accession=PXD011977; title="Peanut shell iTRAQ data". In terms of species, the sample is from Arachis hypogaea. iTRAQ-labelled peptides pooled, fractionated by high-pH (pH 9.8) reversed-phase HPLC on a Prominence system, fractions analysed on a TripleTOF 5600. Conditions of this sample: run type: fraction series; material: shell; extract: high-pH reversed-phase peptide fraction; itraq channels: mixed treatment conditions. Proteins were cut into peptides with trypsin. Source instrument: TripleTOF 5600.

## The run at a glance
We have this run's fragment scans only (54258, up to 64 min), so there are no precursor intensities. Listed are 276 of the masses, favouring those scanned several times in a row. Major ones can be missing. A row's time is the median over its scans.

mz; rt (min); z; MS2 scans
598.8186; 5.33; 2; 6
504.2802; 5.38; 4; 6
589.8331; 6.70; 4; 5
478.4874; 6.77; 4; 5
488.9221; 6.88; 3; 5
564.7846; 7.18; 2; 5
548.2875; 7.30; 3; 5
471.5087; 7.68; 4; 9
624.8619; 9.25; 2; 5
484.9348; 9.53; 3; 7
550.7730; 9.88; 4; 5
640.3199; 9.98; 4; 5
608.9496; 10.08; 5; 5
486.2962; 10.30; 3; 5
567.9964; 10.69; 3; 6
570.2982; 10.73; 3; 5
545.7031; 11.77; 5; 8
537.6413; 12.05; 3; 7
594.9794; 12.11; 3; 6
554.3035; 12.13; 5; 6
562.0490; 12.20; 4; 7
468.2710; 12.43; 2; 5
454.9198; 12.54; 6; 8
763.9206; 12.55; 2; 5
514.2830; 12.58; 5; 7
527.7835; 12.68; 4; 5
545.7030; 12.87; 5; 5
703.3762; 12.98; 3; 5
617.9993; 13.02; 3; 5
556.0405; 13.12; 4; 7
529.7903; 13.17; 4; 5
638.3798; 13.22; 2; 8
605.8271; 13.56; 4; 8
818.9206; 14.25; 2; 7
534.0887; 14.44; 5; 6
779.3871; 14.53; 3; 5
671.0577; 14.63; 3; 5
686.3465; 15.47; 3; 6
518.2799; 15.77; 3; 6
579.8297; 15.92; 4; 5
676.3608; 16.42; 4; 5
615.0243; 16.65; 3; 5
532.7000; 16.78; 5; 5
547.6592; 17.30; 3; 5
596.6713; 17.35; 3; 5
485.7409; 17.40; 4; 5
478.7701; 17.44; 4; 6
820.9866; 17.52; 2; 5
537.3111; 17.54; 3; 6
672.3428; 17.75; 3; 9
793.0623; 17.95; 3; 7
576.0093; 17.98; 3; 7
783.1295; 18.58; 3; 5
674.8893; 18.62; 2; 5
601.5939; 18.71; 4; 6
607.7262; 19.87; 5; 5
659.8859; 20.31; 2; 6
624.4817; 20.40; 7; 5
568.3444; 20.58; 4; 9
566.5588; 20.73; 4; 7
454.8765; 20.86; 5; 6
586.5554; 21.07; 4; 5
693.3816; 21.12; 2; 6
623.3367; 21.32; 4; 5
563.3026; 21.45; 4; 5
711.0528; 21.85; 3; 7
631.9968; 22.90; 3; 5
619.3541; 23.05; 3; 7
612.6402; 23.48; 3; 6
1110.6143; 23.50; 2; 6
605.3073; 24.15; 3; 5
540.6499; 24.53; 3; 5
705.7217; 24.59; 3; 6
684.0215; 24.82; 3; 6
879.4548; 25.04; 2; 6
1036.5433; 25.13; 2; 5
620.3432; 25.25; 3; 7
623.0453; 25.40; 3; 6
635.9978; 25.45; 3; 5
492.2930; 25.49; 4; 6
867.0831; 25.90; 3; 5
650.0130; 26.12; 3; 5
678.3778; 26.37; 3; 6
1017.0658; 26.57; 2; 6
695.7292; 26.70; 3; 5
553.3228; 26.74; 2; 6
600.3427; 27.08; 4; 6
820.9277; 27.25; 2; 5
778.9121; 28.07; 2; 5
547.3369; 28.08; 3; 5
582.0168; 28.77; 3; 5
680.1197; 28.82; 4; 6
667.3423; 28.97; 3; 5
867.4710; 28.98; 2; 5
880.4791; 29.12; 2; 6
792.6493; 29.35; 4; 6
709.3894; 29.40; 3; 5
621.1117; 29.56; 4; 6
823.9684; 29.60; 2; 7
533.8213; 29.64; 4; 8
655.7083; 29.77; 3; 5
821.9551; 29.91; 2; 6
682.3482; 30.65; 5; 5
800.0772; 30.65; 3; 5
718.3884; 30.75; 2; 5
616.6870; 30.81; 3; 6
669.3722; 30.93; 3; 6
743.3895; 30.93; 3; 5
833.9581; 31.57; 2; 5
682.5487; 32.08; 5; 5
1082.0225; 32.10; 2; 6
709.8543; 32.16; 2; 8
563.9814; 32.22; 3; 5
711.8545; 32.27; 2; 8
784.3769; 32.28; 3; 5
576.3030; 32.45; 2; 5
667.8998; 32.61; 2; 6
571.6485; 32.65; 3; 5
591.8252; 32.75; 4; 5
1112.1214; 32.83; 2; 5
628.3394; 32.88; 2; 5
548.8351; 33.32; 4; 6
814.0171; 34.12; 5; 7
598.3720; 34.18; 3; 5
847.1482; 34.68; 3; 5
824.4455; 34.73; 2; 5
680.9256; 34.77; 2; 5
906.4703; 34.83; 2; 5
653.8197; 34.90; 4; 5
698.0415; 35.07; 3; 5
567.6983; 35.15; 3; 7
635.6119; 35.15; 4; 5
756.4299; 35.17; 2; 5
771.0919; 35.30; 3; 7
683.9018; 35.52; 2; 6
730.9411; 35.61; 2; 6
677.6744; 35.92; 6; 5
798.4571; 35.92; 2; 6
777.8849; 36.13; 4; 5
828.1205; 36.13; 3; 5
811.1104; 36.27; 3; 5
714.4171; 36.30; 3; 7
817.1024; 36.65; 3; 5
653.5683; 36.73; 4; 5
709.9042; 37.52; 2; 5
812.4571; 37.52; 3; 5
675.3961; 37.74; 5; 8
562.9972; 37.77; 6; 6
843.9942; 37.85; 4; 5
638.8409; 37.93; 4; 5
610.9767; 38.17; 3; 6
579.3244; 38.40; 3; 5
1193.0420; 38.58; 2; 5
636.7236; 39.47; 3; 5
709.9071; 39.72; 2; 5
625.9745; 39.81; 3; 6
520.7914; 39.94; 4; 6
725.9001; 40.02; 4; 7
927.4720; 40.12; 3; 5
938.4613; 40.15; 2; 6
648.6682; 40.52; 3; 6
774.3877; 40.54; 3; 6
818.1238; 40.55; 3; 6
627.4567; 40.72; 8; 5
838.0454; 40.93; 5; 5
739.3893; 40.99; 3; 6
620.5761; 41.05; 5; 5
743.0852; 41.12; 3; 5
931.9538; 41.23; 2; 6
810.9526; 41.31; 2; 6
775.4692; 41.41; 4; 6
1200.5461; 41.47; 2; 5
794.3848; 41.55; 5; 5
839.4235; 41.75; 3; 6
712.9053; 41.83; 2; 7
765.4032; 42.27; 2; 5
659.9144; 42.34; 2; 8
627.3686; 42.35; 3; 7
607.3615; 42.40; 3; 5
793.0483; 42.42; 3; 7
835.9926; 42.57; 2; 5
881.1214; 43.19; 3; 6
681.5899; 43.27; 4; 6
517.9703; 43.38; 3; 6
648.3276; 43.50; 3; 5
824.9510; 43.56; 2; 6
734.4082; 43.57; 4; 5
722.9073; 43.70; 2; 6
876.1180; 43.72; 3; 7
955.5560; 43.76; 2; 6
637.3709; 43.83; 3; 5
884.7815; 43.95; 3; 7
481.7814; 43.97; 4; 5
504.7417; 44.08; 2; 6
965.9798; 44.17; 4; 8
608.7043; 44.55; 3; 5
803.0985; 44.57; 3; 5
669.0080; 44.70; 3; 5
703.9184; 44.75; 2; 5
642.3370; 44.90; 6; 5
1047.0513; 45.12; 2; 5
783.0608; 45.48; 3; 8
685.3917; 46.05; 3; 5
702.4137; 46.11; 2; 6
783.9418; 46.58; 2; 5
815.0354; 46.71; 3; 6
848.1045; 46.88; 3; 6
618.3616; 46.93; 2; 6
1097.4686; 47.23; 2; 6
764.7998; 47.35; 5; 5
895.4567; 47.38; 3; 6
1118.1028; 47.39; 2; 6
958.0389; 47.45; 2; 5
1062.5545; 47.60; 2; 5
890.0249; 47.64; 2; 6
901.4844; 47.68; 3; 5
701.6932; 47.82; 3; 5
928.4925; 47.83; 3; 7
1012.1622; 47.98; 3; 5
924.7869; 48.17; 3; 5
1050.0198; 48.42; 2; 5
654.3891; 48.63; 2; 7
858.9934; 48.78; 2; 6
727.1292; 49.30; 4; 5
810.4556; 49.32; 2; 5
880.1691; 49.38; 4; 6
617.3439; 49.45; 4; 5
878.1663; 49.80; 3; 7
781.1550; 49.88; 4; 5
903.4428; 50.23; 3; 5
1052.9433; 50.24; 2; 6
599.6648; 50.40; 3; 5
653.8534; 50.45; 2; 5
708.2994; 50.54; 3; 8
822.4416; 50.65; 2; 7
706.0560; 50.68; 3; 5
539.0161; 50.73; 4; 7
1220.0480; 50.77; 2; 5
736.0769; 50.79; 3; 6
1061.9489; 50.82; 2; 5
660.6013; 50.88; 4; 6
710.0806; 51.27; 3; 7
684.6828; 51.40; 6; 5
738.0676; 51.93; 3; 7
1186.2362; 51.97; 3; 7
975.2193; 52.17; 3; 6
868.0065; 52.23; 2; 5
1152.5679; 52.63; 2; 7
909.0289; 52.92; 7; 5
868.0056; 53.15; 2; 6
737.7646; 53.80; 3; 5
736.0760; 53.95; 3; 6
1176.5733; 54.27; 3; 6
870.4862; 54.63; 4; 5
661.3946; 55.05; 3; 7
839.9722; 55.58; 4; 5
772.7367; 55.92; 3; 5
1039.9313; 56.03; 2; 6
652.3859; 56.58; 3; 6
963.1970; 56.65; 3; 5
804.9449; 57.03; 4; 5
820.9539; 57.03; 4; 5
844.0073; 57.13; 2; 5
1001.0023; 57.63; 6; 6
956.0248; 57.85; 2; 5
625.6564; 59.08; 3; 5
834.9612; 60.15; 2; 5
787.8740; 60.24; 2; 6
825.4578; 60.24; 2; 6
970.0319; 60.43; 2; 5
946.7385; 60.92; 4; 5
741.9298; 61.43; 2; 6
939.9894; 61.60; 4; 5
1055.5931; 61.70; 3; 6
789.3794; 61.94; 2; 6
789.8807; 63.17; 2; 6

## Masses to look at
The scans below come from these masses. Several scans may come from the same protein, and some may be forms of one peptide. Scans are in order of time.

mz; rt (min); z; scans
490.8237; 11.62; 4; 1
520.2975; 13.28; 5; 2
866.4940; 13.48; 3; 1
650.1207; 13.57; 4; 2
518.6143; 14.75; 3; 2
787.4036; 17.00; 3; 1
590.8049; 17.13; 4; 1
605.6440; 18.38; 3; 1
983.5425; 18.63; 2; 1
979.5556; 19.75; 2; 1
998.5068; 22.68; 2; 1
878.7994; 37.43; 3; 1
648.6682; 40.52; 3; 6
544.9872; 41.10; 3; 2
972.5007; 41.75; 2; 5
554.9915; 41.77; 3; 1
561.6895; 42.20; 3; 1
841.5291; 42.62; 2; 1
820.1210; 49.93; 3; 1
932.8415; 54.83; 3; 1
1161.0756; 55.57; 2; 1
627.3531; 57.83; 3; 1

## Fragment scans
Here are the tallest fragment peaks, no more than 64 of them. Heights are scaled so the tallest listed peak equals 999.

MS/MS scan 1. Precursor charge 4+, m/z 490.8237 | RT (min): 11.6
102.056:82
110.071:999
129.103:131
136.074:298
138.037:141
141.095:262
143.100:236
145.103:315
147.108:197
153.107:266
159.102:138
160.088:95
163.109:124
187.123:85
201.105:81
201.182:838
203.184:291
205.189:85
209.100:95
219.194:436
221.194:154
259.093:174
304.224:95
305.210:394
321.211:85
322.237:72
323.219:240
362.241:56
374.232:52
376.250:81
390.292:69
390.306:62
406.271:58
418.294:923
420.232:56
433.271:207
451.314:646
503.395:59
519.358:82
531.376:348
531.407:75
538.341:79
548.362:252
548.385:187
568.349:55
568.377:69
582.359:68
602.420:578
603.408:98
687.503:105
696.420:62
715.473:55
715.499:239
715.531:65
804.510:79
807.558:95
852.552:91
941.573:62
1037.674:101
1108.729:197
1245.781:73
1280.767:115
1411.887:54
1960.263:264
Possible peptides:
* [iTRAQ8plex]-LIAIHAGK[iTRAQ8plex]PK[iTRAQ8plex] [99%]
Annotation: imm(H) at 110.071, b1 at 418.294, y1 at 451.314, b3 at 602.420, cleaved tag at 305.210, b2 at 531.376, prec at 1960.263, y2 at 548.362, b4 at 715.499, y5 at 1108.729, a4 at 687.503, y4 at 1037.674, b5 at 852.552, y4(2+) at 519.358, y6 at 1245.781, a1 at 390.306, a2 at 503.395

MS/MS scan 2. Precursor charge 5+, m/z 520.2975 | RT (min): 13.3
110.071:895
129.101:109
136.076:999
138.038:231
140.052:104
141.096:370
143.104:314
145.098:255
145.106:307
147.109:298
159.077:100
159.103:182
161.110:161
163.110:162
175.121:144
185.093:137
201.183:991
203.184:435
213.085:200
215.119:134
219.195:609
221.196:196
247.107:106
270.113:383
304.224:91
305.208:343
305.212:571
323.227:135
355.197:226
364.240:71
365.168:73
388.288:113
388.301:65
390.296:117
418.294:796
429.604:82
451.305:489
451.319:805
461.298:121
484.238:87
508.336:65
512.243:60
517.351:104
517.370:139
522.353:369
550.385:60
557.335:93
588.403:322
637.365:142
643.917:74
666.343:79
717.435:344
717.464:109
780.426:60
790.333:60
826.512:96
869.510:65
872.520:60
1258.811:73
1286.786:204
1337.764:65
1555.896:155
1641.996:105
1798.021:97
Possible peptides:
* [iTRAQ8plex]-IVAEHK[iTRAQ8plex]PDGLEYDAK[iTRAQ8plex] [99%]
Annotation: imm(Y) at 136.076, imm(H) at 110.071, y1 at 451.319, b1 at 418.294, cleaved tag at 305.212, y2 at 522.353, b4 at 717.435, b3 at 588.403, b6 at 1286.786, b9 at 1555.896, b2 at 517.370, a1 at 390.296, b11 at 1798.021, b6(3+) at 429.604, b6(2+) at 643.917

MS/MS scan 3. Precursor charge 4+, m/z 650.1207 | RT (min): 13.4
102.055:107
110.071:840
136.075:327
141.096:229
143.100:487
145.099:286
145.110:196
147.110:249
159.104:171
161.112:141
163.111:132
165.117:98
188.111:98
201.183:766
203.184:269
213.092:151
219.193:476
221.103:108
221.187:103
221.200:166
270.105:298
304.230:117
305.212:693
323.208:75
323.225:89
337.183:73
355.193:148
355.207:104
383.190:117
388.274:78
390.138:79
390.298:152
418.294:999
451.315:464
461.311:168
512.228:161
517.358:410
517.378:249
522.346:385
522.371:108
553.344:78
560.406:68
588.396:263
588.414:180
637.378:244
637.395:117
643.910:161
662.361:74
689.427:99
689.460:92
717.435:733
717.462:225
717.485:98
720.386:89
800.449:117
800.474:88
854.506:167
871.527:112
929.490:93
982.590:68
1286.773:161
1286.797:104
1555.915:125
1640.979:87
The same neutral mass as scan 2, in a different charge state and at about the same time. Shared peaks include scan 2's b2, b3, b4, b6, b6(2+), b9, y1 and y2.
Possible peptides:
* [iTRAQ8plex]-IVAEHK[iTRAQ8plex]PDGLEYDAK[iTRAQ8plex] [99%]
Annotation: b1 at 418.294, imm(H) at 110.071, b4 at 717.435, cleaved tag at 305.212, y1 at 451.315, b2 at 517.358, y2 at 522.346, imm(Y) at 136.075, int PDG at 270.105, b3 at 588.396, y3 at 637.378, b5 at 854.506, b6(2+) at 643.910, a1 at 390.298, b9 at 1555.915, y4 at 800.449, int PDGL at 383.190, imm(E) at 102.055, b6 at 1286.797, y5 at 929.490, a3 at 560.406

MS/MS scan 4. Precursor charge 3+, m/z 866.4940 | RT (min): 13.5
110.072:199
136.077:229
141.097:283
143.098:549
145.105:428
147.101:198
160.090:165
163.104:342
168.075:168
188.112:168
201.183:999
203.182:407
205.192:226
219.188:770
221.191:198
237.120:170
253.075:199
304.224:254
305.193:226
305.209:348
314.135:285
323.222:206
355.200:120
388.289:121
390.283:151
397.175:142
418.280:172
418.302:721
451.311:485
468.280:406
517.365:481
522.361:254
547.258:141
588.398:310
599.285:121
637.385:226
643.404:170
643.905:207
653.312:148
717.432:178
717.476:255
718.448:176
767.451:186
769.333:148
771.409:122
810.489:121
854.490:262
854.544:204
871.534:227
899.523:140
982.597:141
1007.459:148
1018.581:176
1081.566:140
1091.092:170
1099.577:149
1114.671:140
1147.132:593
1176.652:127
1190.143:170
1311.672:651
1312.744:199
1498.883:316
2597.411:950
Same neutral mass as scan 3, at another charge and at about the same time. Shared peaks include that scan's b1, b2, b3, b4, b5, b6(2+), y1 and y3.
Possible peptides:
* [iTRAQ8plex]-IVAEHK[iTRAQ8plex]PDGLEYDAK[iTRAQ8plex] [99%]
Annotation: b1 at 418.302, y9 at 1311.672, y1 at 451.311, b2 at 517.365, b8 at 1498.883, b3 at 588.398, b5 at 854.490, y2 at 522.361, imm(Y) at 136.077, y3 at 637.385, b6(2+) at 643.905, imm(H) at 110.072, b4 at 717.432, y7 at 1099.577, b11(2+) at 899.523, y7-H2O at 1081.566

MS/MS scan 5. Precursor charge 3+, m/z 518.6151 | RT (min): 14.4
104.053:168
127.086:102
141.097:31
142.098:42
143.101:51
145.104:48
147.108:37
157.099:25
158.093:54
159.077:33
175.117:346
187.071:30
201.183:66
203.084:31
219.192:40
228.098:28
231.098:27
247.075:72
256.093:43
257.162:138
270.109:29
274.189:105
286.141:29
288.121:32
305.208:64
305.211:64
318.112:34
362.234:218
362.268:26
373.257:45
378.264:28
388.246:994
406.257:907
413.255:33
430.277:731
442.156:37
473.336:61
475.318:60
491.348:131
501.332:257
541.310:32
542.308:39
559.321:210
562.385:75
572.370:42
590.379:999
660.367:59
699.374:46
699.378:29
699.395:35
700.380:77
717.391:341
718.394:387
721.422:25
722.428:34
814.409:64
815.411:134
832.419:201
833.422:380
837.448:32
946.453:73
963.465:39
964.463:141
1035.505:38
Possible peptides:
* [iTRAQ8plex]-TIAMDGTEGVVR picked at isotope +1 [90%]
Annotation: b3 at 590.379, b1 at 406.257, y4 at 430.277, y7 iso1 at 718.394, y8 iso1 at 833.422, y1 at 175.117, y7 at 717.391, b2-H2O at 501.332, y5 at 559.321, y8 at 832.419, imm(M) at 104.053, y9 iso1 at 964.463, y2-NH3 at 257.162, y8-H2O iso1 at 815.411, a2 at 491.348, y2 at 274.189, y7-H2O iso1 at 700.380, a3 at 562.385, int MD at 247.075, y8-H2O at 814.409, cleaved tag at 305.211, y6 at 660.367, y1-NH3 at 158.093, y3 at 373.257, b3-H2O at 572.370, y9 at 963.465, y5-H2O iso1 at 542.308, b4 iso1 at 722.428, int AMD at 318.112, y4-NH3 at 413.255, int GT at 159.077, int GTE at 288.121, y5-H2O at 541.310, int AM at 203.084, int EG at 187.071, int GTE-H2O at 270.109, int EGV at 286.141, y7-H2O at 699.378, a1 at 378.264, int TE at 231.098, int GV at 157.099, b4 at 721.422

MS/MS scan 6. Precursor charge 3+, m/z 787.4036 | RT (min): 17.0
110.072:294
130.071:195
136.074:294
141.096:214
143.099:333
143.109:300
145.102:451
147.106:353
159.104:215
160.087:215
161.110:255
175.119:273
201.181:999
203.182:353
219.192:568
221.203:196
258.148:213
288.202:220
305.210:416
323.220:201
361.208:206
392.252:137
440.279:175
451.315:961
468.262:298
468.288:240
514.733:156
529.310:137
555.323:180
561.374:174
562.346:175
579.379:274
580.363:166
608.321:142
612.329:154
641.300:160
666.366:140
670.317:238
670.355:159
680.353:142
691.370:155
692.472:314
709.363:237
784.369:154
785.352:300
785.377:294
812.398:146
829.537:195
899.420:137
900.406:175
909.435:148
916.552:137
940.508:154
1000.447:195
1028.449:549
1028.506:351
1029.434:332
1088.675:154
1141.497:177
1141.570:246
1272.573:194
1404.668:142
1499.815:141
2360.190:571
Possible peptides:
* [iTRAQ8plex]-YSDDNELMTASHLQK[iTRAQ8plex] [99%]
Annotation: y1 at 451.315, prec at 2360.190, b6 at 1028.449, y3 at 692.472, b4 at 785.352, imm(Y) at 136.074, imm(H) at 110.072, y2 at 579.379, a6 at 1000.447, b8 at 1272.573, a1 at 440.279, y2-NH3 at 562.346, b5 at 899.420, y5 at 916.552

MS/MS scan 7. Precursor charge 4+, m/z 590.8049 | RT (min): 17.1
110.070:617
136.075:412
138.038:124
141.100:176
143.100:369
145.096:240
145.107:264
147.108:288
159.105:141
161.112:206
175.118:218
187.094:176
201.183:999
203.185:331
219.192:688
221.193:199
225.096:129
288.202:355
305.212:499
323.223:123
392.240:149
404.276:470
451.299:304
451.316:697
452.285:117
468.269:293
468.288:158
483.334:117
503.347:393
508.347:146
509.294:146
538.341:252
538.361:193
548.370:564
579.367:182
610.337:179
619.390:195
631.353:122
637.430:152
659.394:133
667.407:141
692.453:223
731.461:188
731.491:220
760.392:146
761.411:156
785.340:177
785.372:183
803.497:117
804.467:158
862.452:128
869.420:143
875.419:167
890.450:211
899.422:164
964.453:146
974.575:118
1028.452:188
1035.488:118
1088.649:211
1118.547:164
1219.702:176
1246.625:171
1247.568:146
The same neutral mass as scan 6, in a different charge state and at about the same time. The peaks in common include scan 6's b5, b6, y1 and y2.
Possible peptides:
* [iTRAQ8plex]-YSDDNELMTASHLQK[iTRAQ8plex] [99%]
Annotation: y1 at 451.316, imm(H) at 110.070, cleaved tag at 305.212, imm(Y) at 136.075, b1 at 468.269, y3 at 692.453, y7 at 1088.649, b6 at 1028.452, b4 at 785.372, y2 at 579.367, y8(2+) at 610.337, b5 at 899.422

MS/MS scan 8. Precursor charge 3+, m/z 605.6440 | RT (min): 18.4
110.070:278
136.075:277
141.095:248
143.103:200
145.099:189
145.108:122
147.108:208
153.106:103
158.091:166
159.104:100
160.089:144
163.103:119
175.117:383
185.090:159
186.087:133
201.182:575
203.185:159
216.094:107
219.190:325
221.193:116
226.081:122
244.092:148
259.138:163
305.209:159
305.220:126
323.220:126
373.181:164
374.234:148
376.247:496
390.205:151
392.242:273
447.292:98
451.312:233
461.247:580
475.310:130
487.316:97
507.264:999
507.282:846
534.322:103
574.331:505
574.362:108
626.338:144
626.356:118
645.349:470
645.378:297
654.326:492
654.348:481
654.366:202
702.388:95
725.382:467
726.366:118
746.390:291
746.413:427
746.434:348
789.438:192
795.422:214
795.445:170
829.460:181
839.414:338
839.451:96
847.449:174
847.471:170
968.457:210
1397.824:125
Possible peptides:
* [iTRAQ8plex]-SDFANETTAIANTR [99%]
Annotation: b2 at 507.264, y4 at 461.247, y5 at 574.331, b3 at 654.348, b4 at 725.382, y7 at 746.413, y1 at 175.117, b5 at 839.414, y6 at 645.378, b1 at 392.242, b6 at 968.457, y8-H2O at 829.460, y8 at 847.471, y1-NH3 at 158.091, y3-NH3 at 373.181, y2-NH3 at 259.138, y3 at 390.205, a3 at 626.338

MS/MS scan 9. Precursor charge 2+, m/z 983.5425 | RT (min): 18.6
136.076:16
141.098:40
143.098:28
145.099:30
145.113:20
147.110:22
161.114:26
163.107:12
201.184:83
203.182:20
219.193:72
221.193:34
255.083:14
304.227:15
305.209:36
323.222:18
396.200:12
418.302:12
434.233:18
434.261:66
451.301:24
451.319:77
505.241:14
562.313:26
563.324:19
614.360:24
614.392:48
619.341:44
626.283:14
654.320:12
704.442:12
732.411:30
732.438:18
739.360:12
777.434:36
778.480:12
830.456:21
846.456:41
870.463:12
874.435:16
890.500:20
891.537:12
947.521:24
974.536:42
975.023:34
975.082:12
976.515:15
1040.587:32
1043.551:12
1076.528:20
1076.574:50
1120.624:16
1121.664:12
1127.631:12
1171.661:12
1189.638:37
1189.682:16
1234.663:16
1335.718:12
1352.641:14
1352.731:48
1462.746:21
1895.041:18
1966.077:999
Possible peptides:
* [iTRAQ8plex]-EQGLNTELYYK[iTRAQ8plex] [99%]
Annotation: prec at 1966.077, y1 at 451.319, b1 at 434.261, b7 at 1076.574, y2 at 614.392, b3 at 619.341, prec-H2O(2+) at 974.536, b5 at 846.456, b8 at 1189.638, y3 at 777.434, prec-NH3(2+) at 975.023, b4 at 732.411, b2 at 562.313, b6 at 947.521, y6 at 1120.624, y7 at 1234.663, imm(Y) at 136.076

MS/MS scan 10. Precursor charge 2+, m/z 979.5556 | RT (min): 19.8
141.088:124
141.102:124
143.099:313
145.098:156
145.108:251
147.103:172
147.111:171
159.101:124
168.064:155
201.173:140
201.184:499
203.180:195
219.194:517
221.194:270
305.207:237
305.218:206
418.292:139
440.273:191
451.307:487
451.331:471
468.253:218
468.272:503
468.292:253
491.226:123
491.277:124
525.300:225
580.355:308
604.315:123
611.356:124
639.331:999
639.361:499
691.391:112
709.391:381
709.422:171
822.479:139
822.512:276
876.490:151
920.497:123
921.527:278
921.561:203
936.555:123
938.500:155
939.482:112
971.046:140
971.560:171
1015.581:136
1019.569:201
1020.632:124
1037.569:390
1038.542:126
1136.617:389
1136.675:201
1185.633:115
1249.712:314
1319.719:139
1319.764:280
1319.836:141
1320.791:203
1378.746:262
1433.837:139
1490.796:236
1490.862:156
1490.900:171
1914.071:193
Possible peptides:
* [iTRAQ8plex]-YGNPTTVVLEEK[iTRAQ8plex] [99%]
Annotation: b3 at 639.331, b1 at 468.272, b7 at 1037.569, b8 at 1136.617, y3 at 709.391, b9 at 1249.712, y2 at 580.355, y9 at 1319.764, b10 at 1378.746, b11-NH3 at 1490.796, b2 at 525.300, y5 at 921.561, a1 at 440.273, y11 at 1490.862, b6 at 938.500, prec-NH3(2+) at 971.046, y4 at 822.479, y10 at 1433.837, a3 at 611.356, y6 at 1020.632, y3-H2O at 691.391

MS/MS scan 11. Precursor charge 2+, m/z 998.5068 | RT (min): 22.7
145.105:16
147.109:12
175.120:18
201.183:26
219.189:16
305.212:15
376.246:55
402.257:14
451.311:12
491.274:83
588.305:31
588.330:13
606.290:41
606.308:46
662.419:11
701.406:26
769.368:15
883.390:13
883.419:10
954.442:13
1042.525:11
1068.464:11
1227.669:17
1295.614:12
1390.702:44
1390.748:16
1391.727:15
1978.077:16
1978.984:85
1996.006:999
Possible peptides:
* [iTRAQ8plex]-ADDYNANNIIGENLR [99%]
Annotation: prec at 1996.006, b2 at 491.274, b1 at 376.246, b3 at 606.308, y12 at 1390.702, y5 at 588.305, y6 at 701.406, y1 at 175.120, cleaved tag at 305.212, b4 at 769.368, b6 at 954.442, b9 at 1295.614, b5 at 883.419

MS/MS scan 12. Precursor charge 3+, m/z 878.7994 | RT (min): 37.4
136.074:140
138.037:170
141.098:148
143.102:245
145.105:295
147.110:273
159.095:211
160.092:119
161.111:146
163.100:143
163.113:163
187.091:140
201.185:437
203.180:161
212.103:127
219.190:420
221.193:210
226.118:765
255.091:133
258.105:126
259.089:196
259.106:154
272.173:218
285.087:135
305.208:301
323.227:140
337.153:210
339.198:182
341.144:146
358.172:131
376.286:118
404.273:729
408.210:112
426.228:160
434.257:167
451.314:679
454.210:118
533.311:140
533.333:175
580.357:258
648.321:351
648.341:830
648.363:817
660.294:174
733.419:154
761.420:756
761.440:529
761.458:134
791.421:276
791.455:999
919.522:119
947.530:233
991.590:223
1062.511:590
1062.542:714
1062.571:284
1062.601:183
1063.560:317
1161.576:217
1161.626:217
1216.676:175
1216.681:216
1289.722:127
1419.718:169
Possible peptides:
* [iTRAQ8plex]-VEDLWDVQEPQLSPNEK[iTRAQ8plex] [99%]
Annotation: y4 at 791.455, b3 at 648.341, b6 at 1062.542, y1 at 451.314, b4 at 761.440, y2 at 580.357, b5 at 947.530, y6 at 991.590, b7 at 1161.626, y8 at 1216.681, imm(W) at 159.095, y3-NH3(2+) at 339.198, b2 at 533.333, int PNE at 341.144, a5 at 919.522, a1 at 376.286

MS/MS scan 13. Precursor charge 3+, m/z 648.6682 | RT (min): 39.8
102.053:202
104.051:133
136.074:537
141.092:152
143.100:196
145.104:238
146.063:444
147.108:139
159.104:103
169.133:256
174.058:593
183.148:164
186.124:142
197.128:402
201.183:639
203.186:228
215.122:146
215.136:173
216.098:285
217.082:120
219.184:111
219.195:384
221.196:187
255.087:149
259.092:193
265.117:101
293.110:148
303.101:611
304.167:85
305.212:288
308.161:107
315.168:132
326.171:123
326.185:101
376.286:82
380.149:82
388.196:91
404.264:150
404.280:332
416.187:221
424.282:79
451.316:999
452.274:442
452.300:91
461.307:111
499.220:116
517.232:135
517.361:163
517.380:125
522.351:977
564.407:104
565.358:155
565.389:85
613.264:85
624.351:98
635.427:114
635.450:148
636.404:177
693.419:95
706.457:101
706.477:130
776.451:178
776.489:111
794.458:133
Possible peptides:
* [Acetyl]-MEITNVSEYEAIAK[iTRAQ8plex] [99%]
Annotation: y1 at 451.316, y2 at 522.351, b2 at 303.101, b1 at 174.058, imm(Y) at 136.074, a1 at 146.063, cleaved tag at 305.212, b3 at 416.187, imm(E) at 102.053, y3 at 635.450, b4 at 517.232, imm(M) at 104.051, int TNV at 315.168, y4 at 706.477, b4-H2O at 499.220, a3 at 388.196, b5-H2O at 613.264

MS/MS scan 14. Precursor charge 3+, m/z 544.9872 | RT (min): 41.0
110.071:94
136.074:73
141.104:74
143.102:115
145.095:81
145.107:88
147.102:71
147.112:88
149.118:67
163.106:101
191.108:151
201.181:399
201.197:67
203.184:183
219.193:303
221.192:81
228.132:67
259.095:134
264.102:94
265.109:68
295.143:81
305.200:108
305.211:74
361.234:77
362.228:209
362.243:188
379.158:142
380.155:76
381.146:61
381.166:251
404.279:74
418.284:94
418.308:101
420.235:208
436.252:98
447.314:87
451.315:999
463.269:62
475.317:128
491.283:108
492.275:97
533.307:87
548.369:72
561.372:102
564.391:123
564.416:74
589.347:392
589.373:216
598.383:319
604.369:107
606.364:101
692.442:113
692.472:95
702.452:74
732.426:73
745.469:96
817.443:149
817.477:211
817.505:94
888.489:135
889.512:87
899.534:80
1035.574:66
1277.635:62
Possible peptides:
* [iTRAQ8plex]-GLNLDAFFK[iTRAQ8plex] [99%]
Annotation: y1 at 451.315, y2 at 598.383, b3 at 589.373, b5 at 817.477, b1 at 362.228, b2 at 475.317, a3 at 561.372, y3 at 745.469, cleaved tag at 305.211, b4 at 702.452, b7 at 1035.574

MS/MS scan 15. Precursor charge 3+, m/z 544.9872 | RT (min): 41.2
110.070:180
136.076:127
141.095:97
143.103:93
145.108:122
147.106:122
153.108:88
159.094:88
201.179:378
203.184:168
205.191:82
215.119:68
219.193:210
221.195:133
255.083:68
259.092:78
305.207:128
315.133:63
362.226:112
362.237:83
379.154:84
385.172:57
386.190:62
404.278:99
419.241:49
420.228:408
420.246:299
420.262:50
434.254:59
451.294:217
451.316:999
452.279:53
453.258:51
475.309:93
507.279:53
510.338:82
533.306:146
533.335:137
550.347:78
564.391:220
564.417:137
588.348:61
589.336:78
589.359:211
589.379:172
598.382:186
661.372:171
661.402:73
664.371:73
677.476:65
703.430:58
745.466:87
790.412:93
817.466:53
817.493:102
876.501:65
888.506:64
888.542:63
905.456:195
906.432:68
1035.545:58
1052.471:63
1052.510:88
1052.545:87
The same precursor as scan 14 and at about the same time. Recurring here: scan 14's b1, b2, b3, b5, y1, y2 and y3.
Possible peptides:
* [iTRAQ8plex]-GLNLDAFFK[iTRAQ8plex] [99%]
Annotation: y1 at 451.316, b3 at 589.359, y2 at 598.382, b2 at 475.309, y3 at 745.466, b1 at 362.237, b6 at 888.506, b5 at 817.466

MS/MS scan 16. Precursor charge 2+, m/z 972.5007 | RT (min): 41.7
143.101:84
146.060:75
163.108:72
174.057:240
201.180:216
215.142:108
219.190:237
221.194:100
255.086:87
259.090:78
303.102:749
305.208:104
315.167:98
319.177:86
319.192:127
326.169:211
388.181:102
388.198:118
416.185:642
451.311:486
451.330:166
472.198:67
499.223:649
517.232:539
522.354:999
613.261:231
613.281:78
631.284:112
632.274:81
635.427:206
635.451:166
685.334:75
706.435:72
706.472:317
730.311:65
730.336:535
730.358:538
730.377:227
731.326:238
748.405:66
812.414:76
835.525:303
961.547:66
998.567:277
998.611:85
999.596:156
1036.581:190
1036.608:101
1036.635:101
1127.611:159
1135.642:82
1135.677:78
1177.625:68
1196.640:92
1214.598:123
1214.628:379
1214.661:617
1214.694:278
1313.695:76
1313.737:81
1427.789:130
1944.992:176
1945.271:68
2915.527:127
The same neutral mass as scan 13, in a different charge state, but 2 min later. Recurring here: scan 13's b1, b2, b3, b4, y1, y2, y3 and y4.
Possible peptides:
* [Acetyl]-MEITNVSEYEAIAK[iTRAQ8plex] [99%]
Annotation: y2 at 522.354, b2 at 303.102, b4-H2O at 499.223, b3 at 416.185, y8 at 1214.661, b4 at 517.232, b6 at 730.336, y1 at 451.311, y4 at 706.472, y5 at 835.525, y6 at 998.567, b1 at 174.057, b5-H2O at 613.261, y3 at 635.451, y7 at 1127.611, y10 at 1427.789, a3 at 388.198, b5 at 631.284, int TNV at 315.167, y8-H2O at 1196.640, y9 at 1313.737

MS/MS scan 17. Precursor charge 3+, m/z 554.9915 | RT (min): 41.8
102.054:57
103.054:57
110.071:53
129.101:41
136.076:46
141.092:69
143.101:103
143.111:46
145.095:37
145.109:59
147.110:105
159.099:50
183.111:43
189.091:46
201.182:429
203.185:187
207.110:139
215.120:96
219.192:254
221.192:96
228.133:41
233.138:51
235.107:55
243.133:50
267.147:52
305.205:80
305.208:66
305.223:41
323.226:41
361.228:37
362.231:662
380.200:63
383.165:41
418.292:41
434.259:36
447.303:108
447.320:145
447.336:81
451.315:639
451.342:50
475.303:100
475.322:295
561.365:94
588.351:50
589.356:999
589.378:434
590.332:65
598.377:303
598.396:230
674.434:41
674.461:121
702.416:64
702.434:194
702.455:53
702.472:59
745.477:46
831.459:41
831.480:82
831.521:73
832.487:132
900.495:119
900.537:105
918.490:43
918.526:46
Possible peptides:
* [iTRAQ8plex]-GLNLESFFK[iTRAQ8plex] [99%]
Annotation: b3 at 589.356, b1 at 362.231, y1 at 451.315, b2 at 475.322, y2 at 598.396, a2 at 447.320, y4 at 832.487, b6-H2O at 900.495, a3 at 561.365, b5 at 831.480, imm(E) at 102.054, int SF at 235.107, b4 at 702.455, int LE at 243.133, b6 at 918.526, int LN at 228.133

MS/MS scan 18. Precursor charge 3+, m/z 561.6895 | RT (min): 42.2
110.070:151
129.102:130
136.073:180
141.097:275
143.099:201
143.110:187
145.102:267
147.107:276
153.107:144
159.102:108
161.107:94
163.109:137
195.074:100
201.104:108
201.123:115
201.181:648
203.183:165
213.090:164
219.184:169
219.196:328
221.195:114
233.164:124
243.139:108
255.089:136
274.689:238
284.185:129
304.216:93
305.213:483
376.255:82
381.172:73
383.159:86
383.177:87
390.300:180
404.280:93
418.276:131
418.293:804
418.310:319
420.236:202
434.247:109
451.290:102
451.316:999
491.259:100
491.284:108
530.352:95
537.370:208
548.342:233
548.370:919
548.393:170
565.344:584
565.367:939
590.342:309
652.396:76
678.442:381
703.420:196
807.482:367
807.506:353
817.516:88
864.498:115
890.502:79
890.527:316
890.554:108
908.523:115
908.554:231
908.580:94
Possible peptides:
* [iTRAQ8plex]-IFIETILPK[iTRAQ8plex] picked at isotope +1 [90%]
Annotation: y1 at 451.316, b2 at 565.367, y2 at 548.370, b1 at 418.293, cleaved tag at 305.213, b3 at 678.442, b4 at 807.482, b5-H2O at 890.527, y2(2+) at 274.689, b5 at 908.554, a2 at 537.370, a1 at 390.300

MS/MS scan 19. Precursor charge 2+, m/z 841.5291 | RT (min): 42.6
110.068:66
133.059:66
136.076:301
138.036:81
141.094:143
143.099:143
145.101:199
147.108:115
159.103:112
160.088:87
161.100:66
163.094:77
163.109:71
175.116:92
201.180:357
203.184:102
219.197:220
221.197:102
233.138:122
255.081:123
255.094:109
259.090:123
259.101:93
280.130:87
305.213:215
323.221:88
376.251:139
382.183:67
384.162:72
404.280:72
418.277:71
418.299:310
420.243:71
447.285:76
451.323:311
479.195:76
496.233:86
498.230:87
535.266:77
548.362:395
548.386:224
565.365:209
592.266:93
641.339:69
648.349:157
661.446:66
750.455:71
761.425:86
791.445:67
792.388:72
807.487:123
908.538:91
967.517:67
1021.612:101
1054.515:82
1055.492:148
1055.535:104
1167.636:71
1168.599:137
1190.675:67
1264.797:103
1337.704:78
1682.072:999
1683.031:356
Possible peptides:
* [iTRAQ8plex]-IFIETILPK[iTRAQ8plex] [90%]
Annotation: prec at 1682.072, y2 at 548.362, y1 at 451.323, b1 at 418.299, cleaved tag at 305.213, b2 at 565.365, b4 at 807.487, y8 at 1264.797, b6 at 1021.612, b5 at 908.538, y3 at 661.446

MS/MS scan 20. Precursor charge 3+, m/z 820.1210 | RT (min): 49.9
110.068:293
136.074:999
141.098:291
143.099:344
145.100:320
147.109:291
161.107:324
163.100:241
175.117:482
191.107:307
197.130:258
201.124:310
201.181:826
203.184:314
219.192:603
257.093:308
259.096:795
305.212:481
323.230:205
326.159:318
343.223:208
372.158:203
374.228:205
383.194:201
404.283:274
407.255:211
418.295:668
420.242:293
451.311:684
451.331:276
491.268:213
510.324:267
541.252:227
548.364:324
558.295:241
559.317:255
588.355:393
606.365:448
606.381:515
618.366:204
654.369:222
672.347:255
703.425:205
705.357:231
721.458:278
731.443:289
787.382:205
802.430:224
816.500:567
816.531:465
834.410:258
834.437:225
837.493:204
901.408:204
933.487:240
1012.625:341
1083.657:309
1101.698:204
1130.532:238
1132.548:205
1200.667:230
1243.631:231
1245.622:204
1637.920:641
Possible peptides:
* [iTRAQ8plex]-ISTPIITAILETDNNPNTAR [90%]
Annotation: b1 at 418.295, b5 at 816.500, b3 at 606.381, y1 at 175.117, cleaved tag at 305.212, b3-H2O at 588.355, b7-H2O at 1012.625, b8-H2O at 1083.657, y6 at 672.347, y5 at 558.295, b4 at 703.425, y8 at 901.408, b8 at 1101.698

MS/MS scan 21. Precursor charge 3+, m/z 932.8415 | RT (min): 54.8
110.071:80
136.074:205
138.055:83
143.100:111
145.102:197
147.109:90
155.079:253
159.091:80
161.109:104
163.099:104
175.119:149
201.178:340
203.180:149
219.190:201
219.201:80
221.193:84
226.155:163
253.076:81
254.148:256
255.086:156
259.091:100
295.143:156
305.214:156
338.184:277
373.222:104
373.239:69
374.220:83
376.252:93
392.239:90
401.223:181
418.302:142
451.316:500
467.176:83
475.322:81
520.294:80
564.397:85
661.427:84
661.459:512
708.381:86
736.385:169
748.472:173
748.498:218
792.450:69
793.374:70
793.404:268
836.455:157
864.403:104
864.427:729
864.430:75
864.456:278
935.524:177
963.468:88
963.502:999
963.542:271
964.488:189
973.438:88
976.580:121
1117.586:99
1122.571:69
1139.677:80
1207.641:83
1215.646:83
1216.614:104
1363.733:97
Possible peptides:
* [iTRAQ8plex]-SSEQGAVPGVFFFYDISPIK[iTRAQ8plex] [99%]
Annotation: b7 at 963.502, y3 at 661.459, y1 at 451.316, b5 at 793.404, y4 at 748.498, imm(Y) at 136.074, int PGVF at 401.223, b4 at 736.385, cleaved tag at 305.214, y6 at 976.580, b9 at 1117.586, b11 at 1363.733, b1 at 392.239, y2 at 564.397, y7 at 1139.677, b6 at 864.430

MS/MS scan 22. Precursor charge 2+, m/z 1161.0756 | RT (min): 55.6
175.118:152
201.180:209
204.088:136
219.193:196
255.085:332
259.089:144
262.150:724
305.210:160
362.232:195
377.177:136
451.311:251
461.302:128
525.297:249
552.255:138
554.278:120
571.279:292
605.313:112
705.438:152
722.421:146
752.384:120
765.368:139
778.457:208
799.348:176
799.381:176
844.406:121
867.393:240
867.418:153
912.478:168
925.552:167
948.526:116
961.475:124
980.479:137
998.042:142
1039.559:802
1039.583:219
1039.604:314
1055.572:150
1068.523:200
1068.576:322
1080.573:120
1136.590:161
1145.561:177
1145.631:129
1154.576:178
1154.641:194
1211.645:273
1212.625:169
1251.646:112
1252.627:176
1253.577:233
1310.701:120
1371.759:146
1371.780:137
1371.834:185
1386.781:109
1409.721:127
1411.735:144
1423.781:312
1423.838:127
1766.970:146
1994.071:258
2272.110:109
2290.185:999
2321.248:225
Possible peptides:
* [iTRAQ8plex]-GYFGDFFDGVLPMPPN[Deamidated]SR [90%]
Annotation: y2 at 262.150, y5 at 571.279, b2 at 525.297, b8 at 1253.577, b1 at 362.232, y7 at 799.381, y8 at 912.478, cleaved tag at 305.210, y1 at 175.118, y3 at 377.177, b5 at 844.406

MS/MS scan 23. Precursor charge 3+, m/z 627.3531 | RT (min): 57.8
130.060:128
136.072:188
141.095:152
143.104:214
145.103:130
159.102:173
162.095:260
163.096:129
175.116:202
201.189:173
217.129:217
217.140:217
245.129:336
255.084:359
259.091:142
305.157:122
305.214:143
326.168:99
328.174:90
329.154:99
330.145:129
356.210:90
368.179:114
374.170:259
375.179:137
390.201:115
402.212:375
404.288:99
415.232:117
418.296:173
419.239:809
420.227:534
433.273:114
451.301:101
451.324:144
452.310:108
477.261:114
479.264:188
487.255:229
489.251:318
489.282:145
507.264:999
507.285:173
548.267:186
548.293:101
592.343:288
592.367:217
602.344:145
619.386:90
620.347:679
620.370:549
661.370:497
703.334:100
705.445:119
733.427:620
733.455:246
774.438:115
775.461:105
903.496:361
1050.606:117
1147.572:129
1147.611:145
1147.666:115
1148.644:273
Possible peptides:
* [iTRAQ8plex]-DSILPFELLEPFR [99%]
Annotation: b2 at 507.264, y3 at 419.239, b3 at 620.347, b4 at 733.427, y5 at 661.370, y3-NH3 at 402.212, y7 at 903.496, b2-H2O at 489.251, int PFE at 374.170, a3 at 592.367, y1 at 175.116, a2 at 479.264, b3-H2O at 602.344, y9 at 1147.611, y2-NH3 at 305.157, int FEL at 390.201, y6 at 774.438, y4 at 548.293

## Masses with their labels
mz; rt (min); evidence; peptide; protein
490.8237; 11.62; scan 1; [iTRAQ8plex]-LIAIHAGK[iTRAQ8plex]PK[iTRAQ8plex]; Phosphoinositide phospholipase C (A0A444YDD7)
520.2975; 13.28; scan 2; [iTRAQ8plex]-IVAEHK[iTRAQ8plex]PDGLEYDAK[iTRAQ8plex]; Protein SIEVE ELEMENT OCCLUSION B (A0A444YT49)
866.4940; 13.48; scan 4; [iTRAQ8plex]-IVAEHK[iTRAQ8plex]PDGLEYDAK[iTRAQ8plex]; Protein SIEVE ELEMENT OCCLUSION B (A0A444YT49)
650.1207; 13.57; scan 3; [iTRAQ8plex]-IVAEHK[iTRAQ8plex]PDGLEYDAK[iTRAQ8plex]; Protein SIEVE ELEMENT OCCLUSION B (A0A444YT49)
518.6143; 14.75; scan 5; [iTRAQ8plex]-TIAMDGTEGVVR picked at isotope +1; ATP synthase subunit beta (A0A444XW75)
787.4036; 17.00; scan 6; [iTRAQ8plex]-YSDDNELMTASHLQK[iTRAQ8plex]; Phosphoinositide phospholipase C (A0A444YDD7)
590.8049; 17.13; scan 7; [iTRAQ8plex]-YSDDNELMTASHLQK[iTRAQ8plex]; Phosphoinositide phospholipase C (A0A444YDD7)
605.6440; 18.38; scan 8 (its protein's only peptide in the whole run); [iTRAQ8plex]-SDFANETTAIANTR; SHSP domain-containing protein (A0A444YD22) (rests on one peptide)
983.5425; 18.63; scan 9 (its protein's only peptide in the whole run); [iTRAQ8plex]-EQGLNTELYYK[iTRAQ8plex]; Eukaryotic translation initiation factor 5B (A0A445BDH9) (rests on one peptide)
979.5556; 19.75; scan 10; [iTRAQ8plex]-YGNPTTVVLEEK[iTRAQ8plex]; plant cystathionine gamma-synthase (A0A445B325)
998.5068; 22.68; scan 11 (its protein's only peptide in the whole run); [iTRAQ8plex]-ADDYNANNIIGENLR; XS domain-containing protein (A0A445DQL1) (rests on one peptide)
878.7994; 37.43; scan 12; [iTRAQ8plex]-VEDLWDVQEPQLSPNEK[iTRAQ8plex]; CBS domain-containing protein (A0A444XWI4)
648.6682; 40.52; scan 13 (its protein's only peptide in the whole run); [Acetyl]-MEITNVSEYEAIAK[iTRAQ8plex]; (S)-2-hydroxy-acid oxidase (A0A445CHH2) (rests on one peptide)
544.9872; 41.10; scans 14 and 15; [iTRAQ8plex]-GLNLDAFFK[iTRAQ8plex]; Phosphoinositide phospholipase C (A0A444YDD7)
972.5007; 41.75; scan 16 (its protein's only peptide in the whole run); [Acetyl]-MEITNVSEYEAIAK[iTRAQ8plex]; (S)-2-hydroxy-acid oxidase (A0A445CHH2) (rests on one peptide)
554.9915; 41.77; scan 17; [iTRAQ8plex]-GLNLESFFK[iTRAQ8plex]; a variant or close relative of Phosphoinositide phospholipase C (A0A444YDD7)
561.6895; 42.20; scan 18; [iTRAQ8plex]-IFIETILPK[iTRAQ8plex] picked at isotope +1; plant cystathionine gamma-synthase (A0A445B325)
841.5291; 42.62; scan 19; [iTRAQ8plex]-IFIETILPK[iTRAQ8plex]; plant cystathionine gamma-synthase (A0A445B325)
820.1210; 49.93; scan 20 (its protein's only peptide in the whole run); [iTRAQ8plex]-ISTPIITAILETDNNPNTAR; DNA-directed RNA polymerase subunit (A0A445A9R3) (rests on one peptide)
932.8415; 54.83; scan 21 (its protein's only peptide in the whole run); [iTRAQ8plex]-SSEQGAVPGVFFFYDISPIK[iTRAQ8plex]; Endoplasmic reticulum vesicle transporter C-terminal domain-containing protein (A0A444ZTG5) (rests on one peptide)
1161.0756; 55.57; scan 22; [iTRAQ8plex]-GYFGDFFDGVLPMPPN[Deamidated]SR; CBS domain-containing protein (A0A444XWI4)
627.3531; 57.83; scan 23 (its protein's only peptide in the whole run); [iTRAQ8plex]-DSILPFELLEPFR; WD and tetratricopeptide repeats protein (A0A445C988) (rests on one peptide)

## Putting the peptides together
- Scans 1, 6, 7, 14, 15 and 17: 4 peptides of Phosphoinositide phospholipase C (Ahy_B07g087965, A0A444YDD7) or of its close relatives.
- Scans 10, 18 and 19: 2 peptides of plant cystathionine gamma-synthase (Ahy_A10g047649, A0A445B325). These scans cover residues 218-229 and 275-283 of its 596 residues.
- Scans 12 and 22: 2 peptides of CBS domain-containing protein (Ahy_B08g089001, A0A444XWI4). These scans cover residues 20-36 and 437-454 of its 455 residues.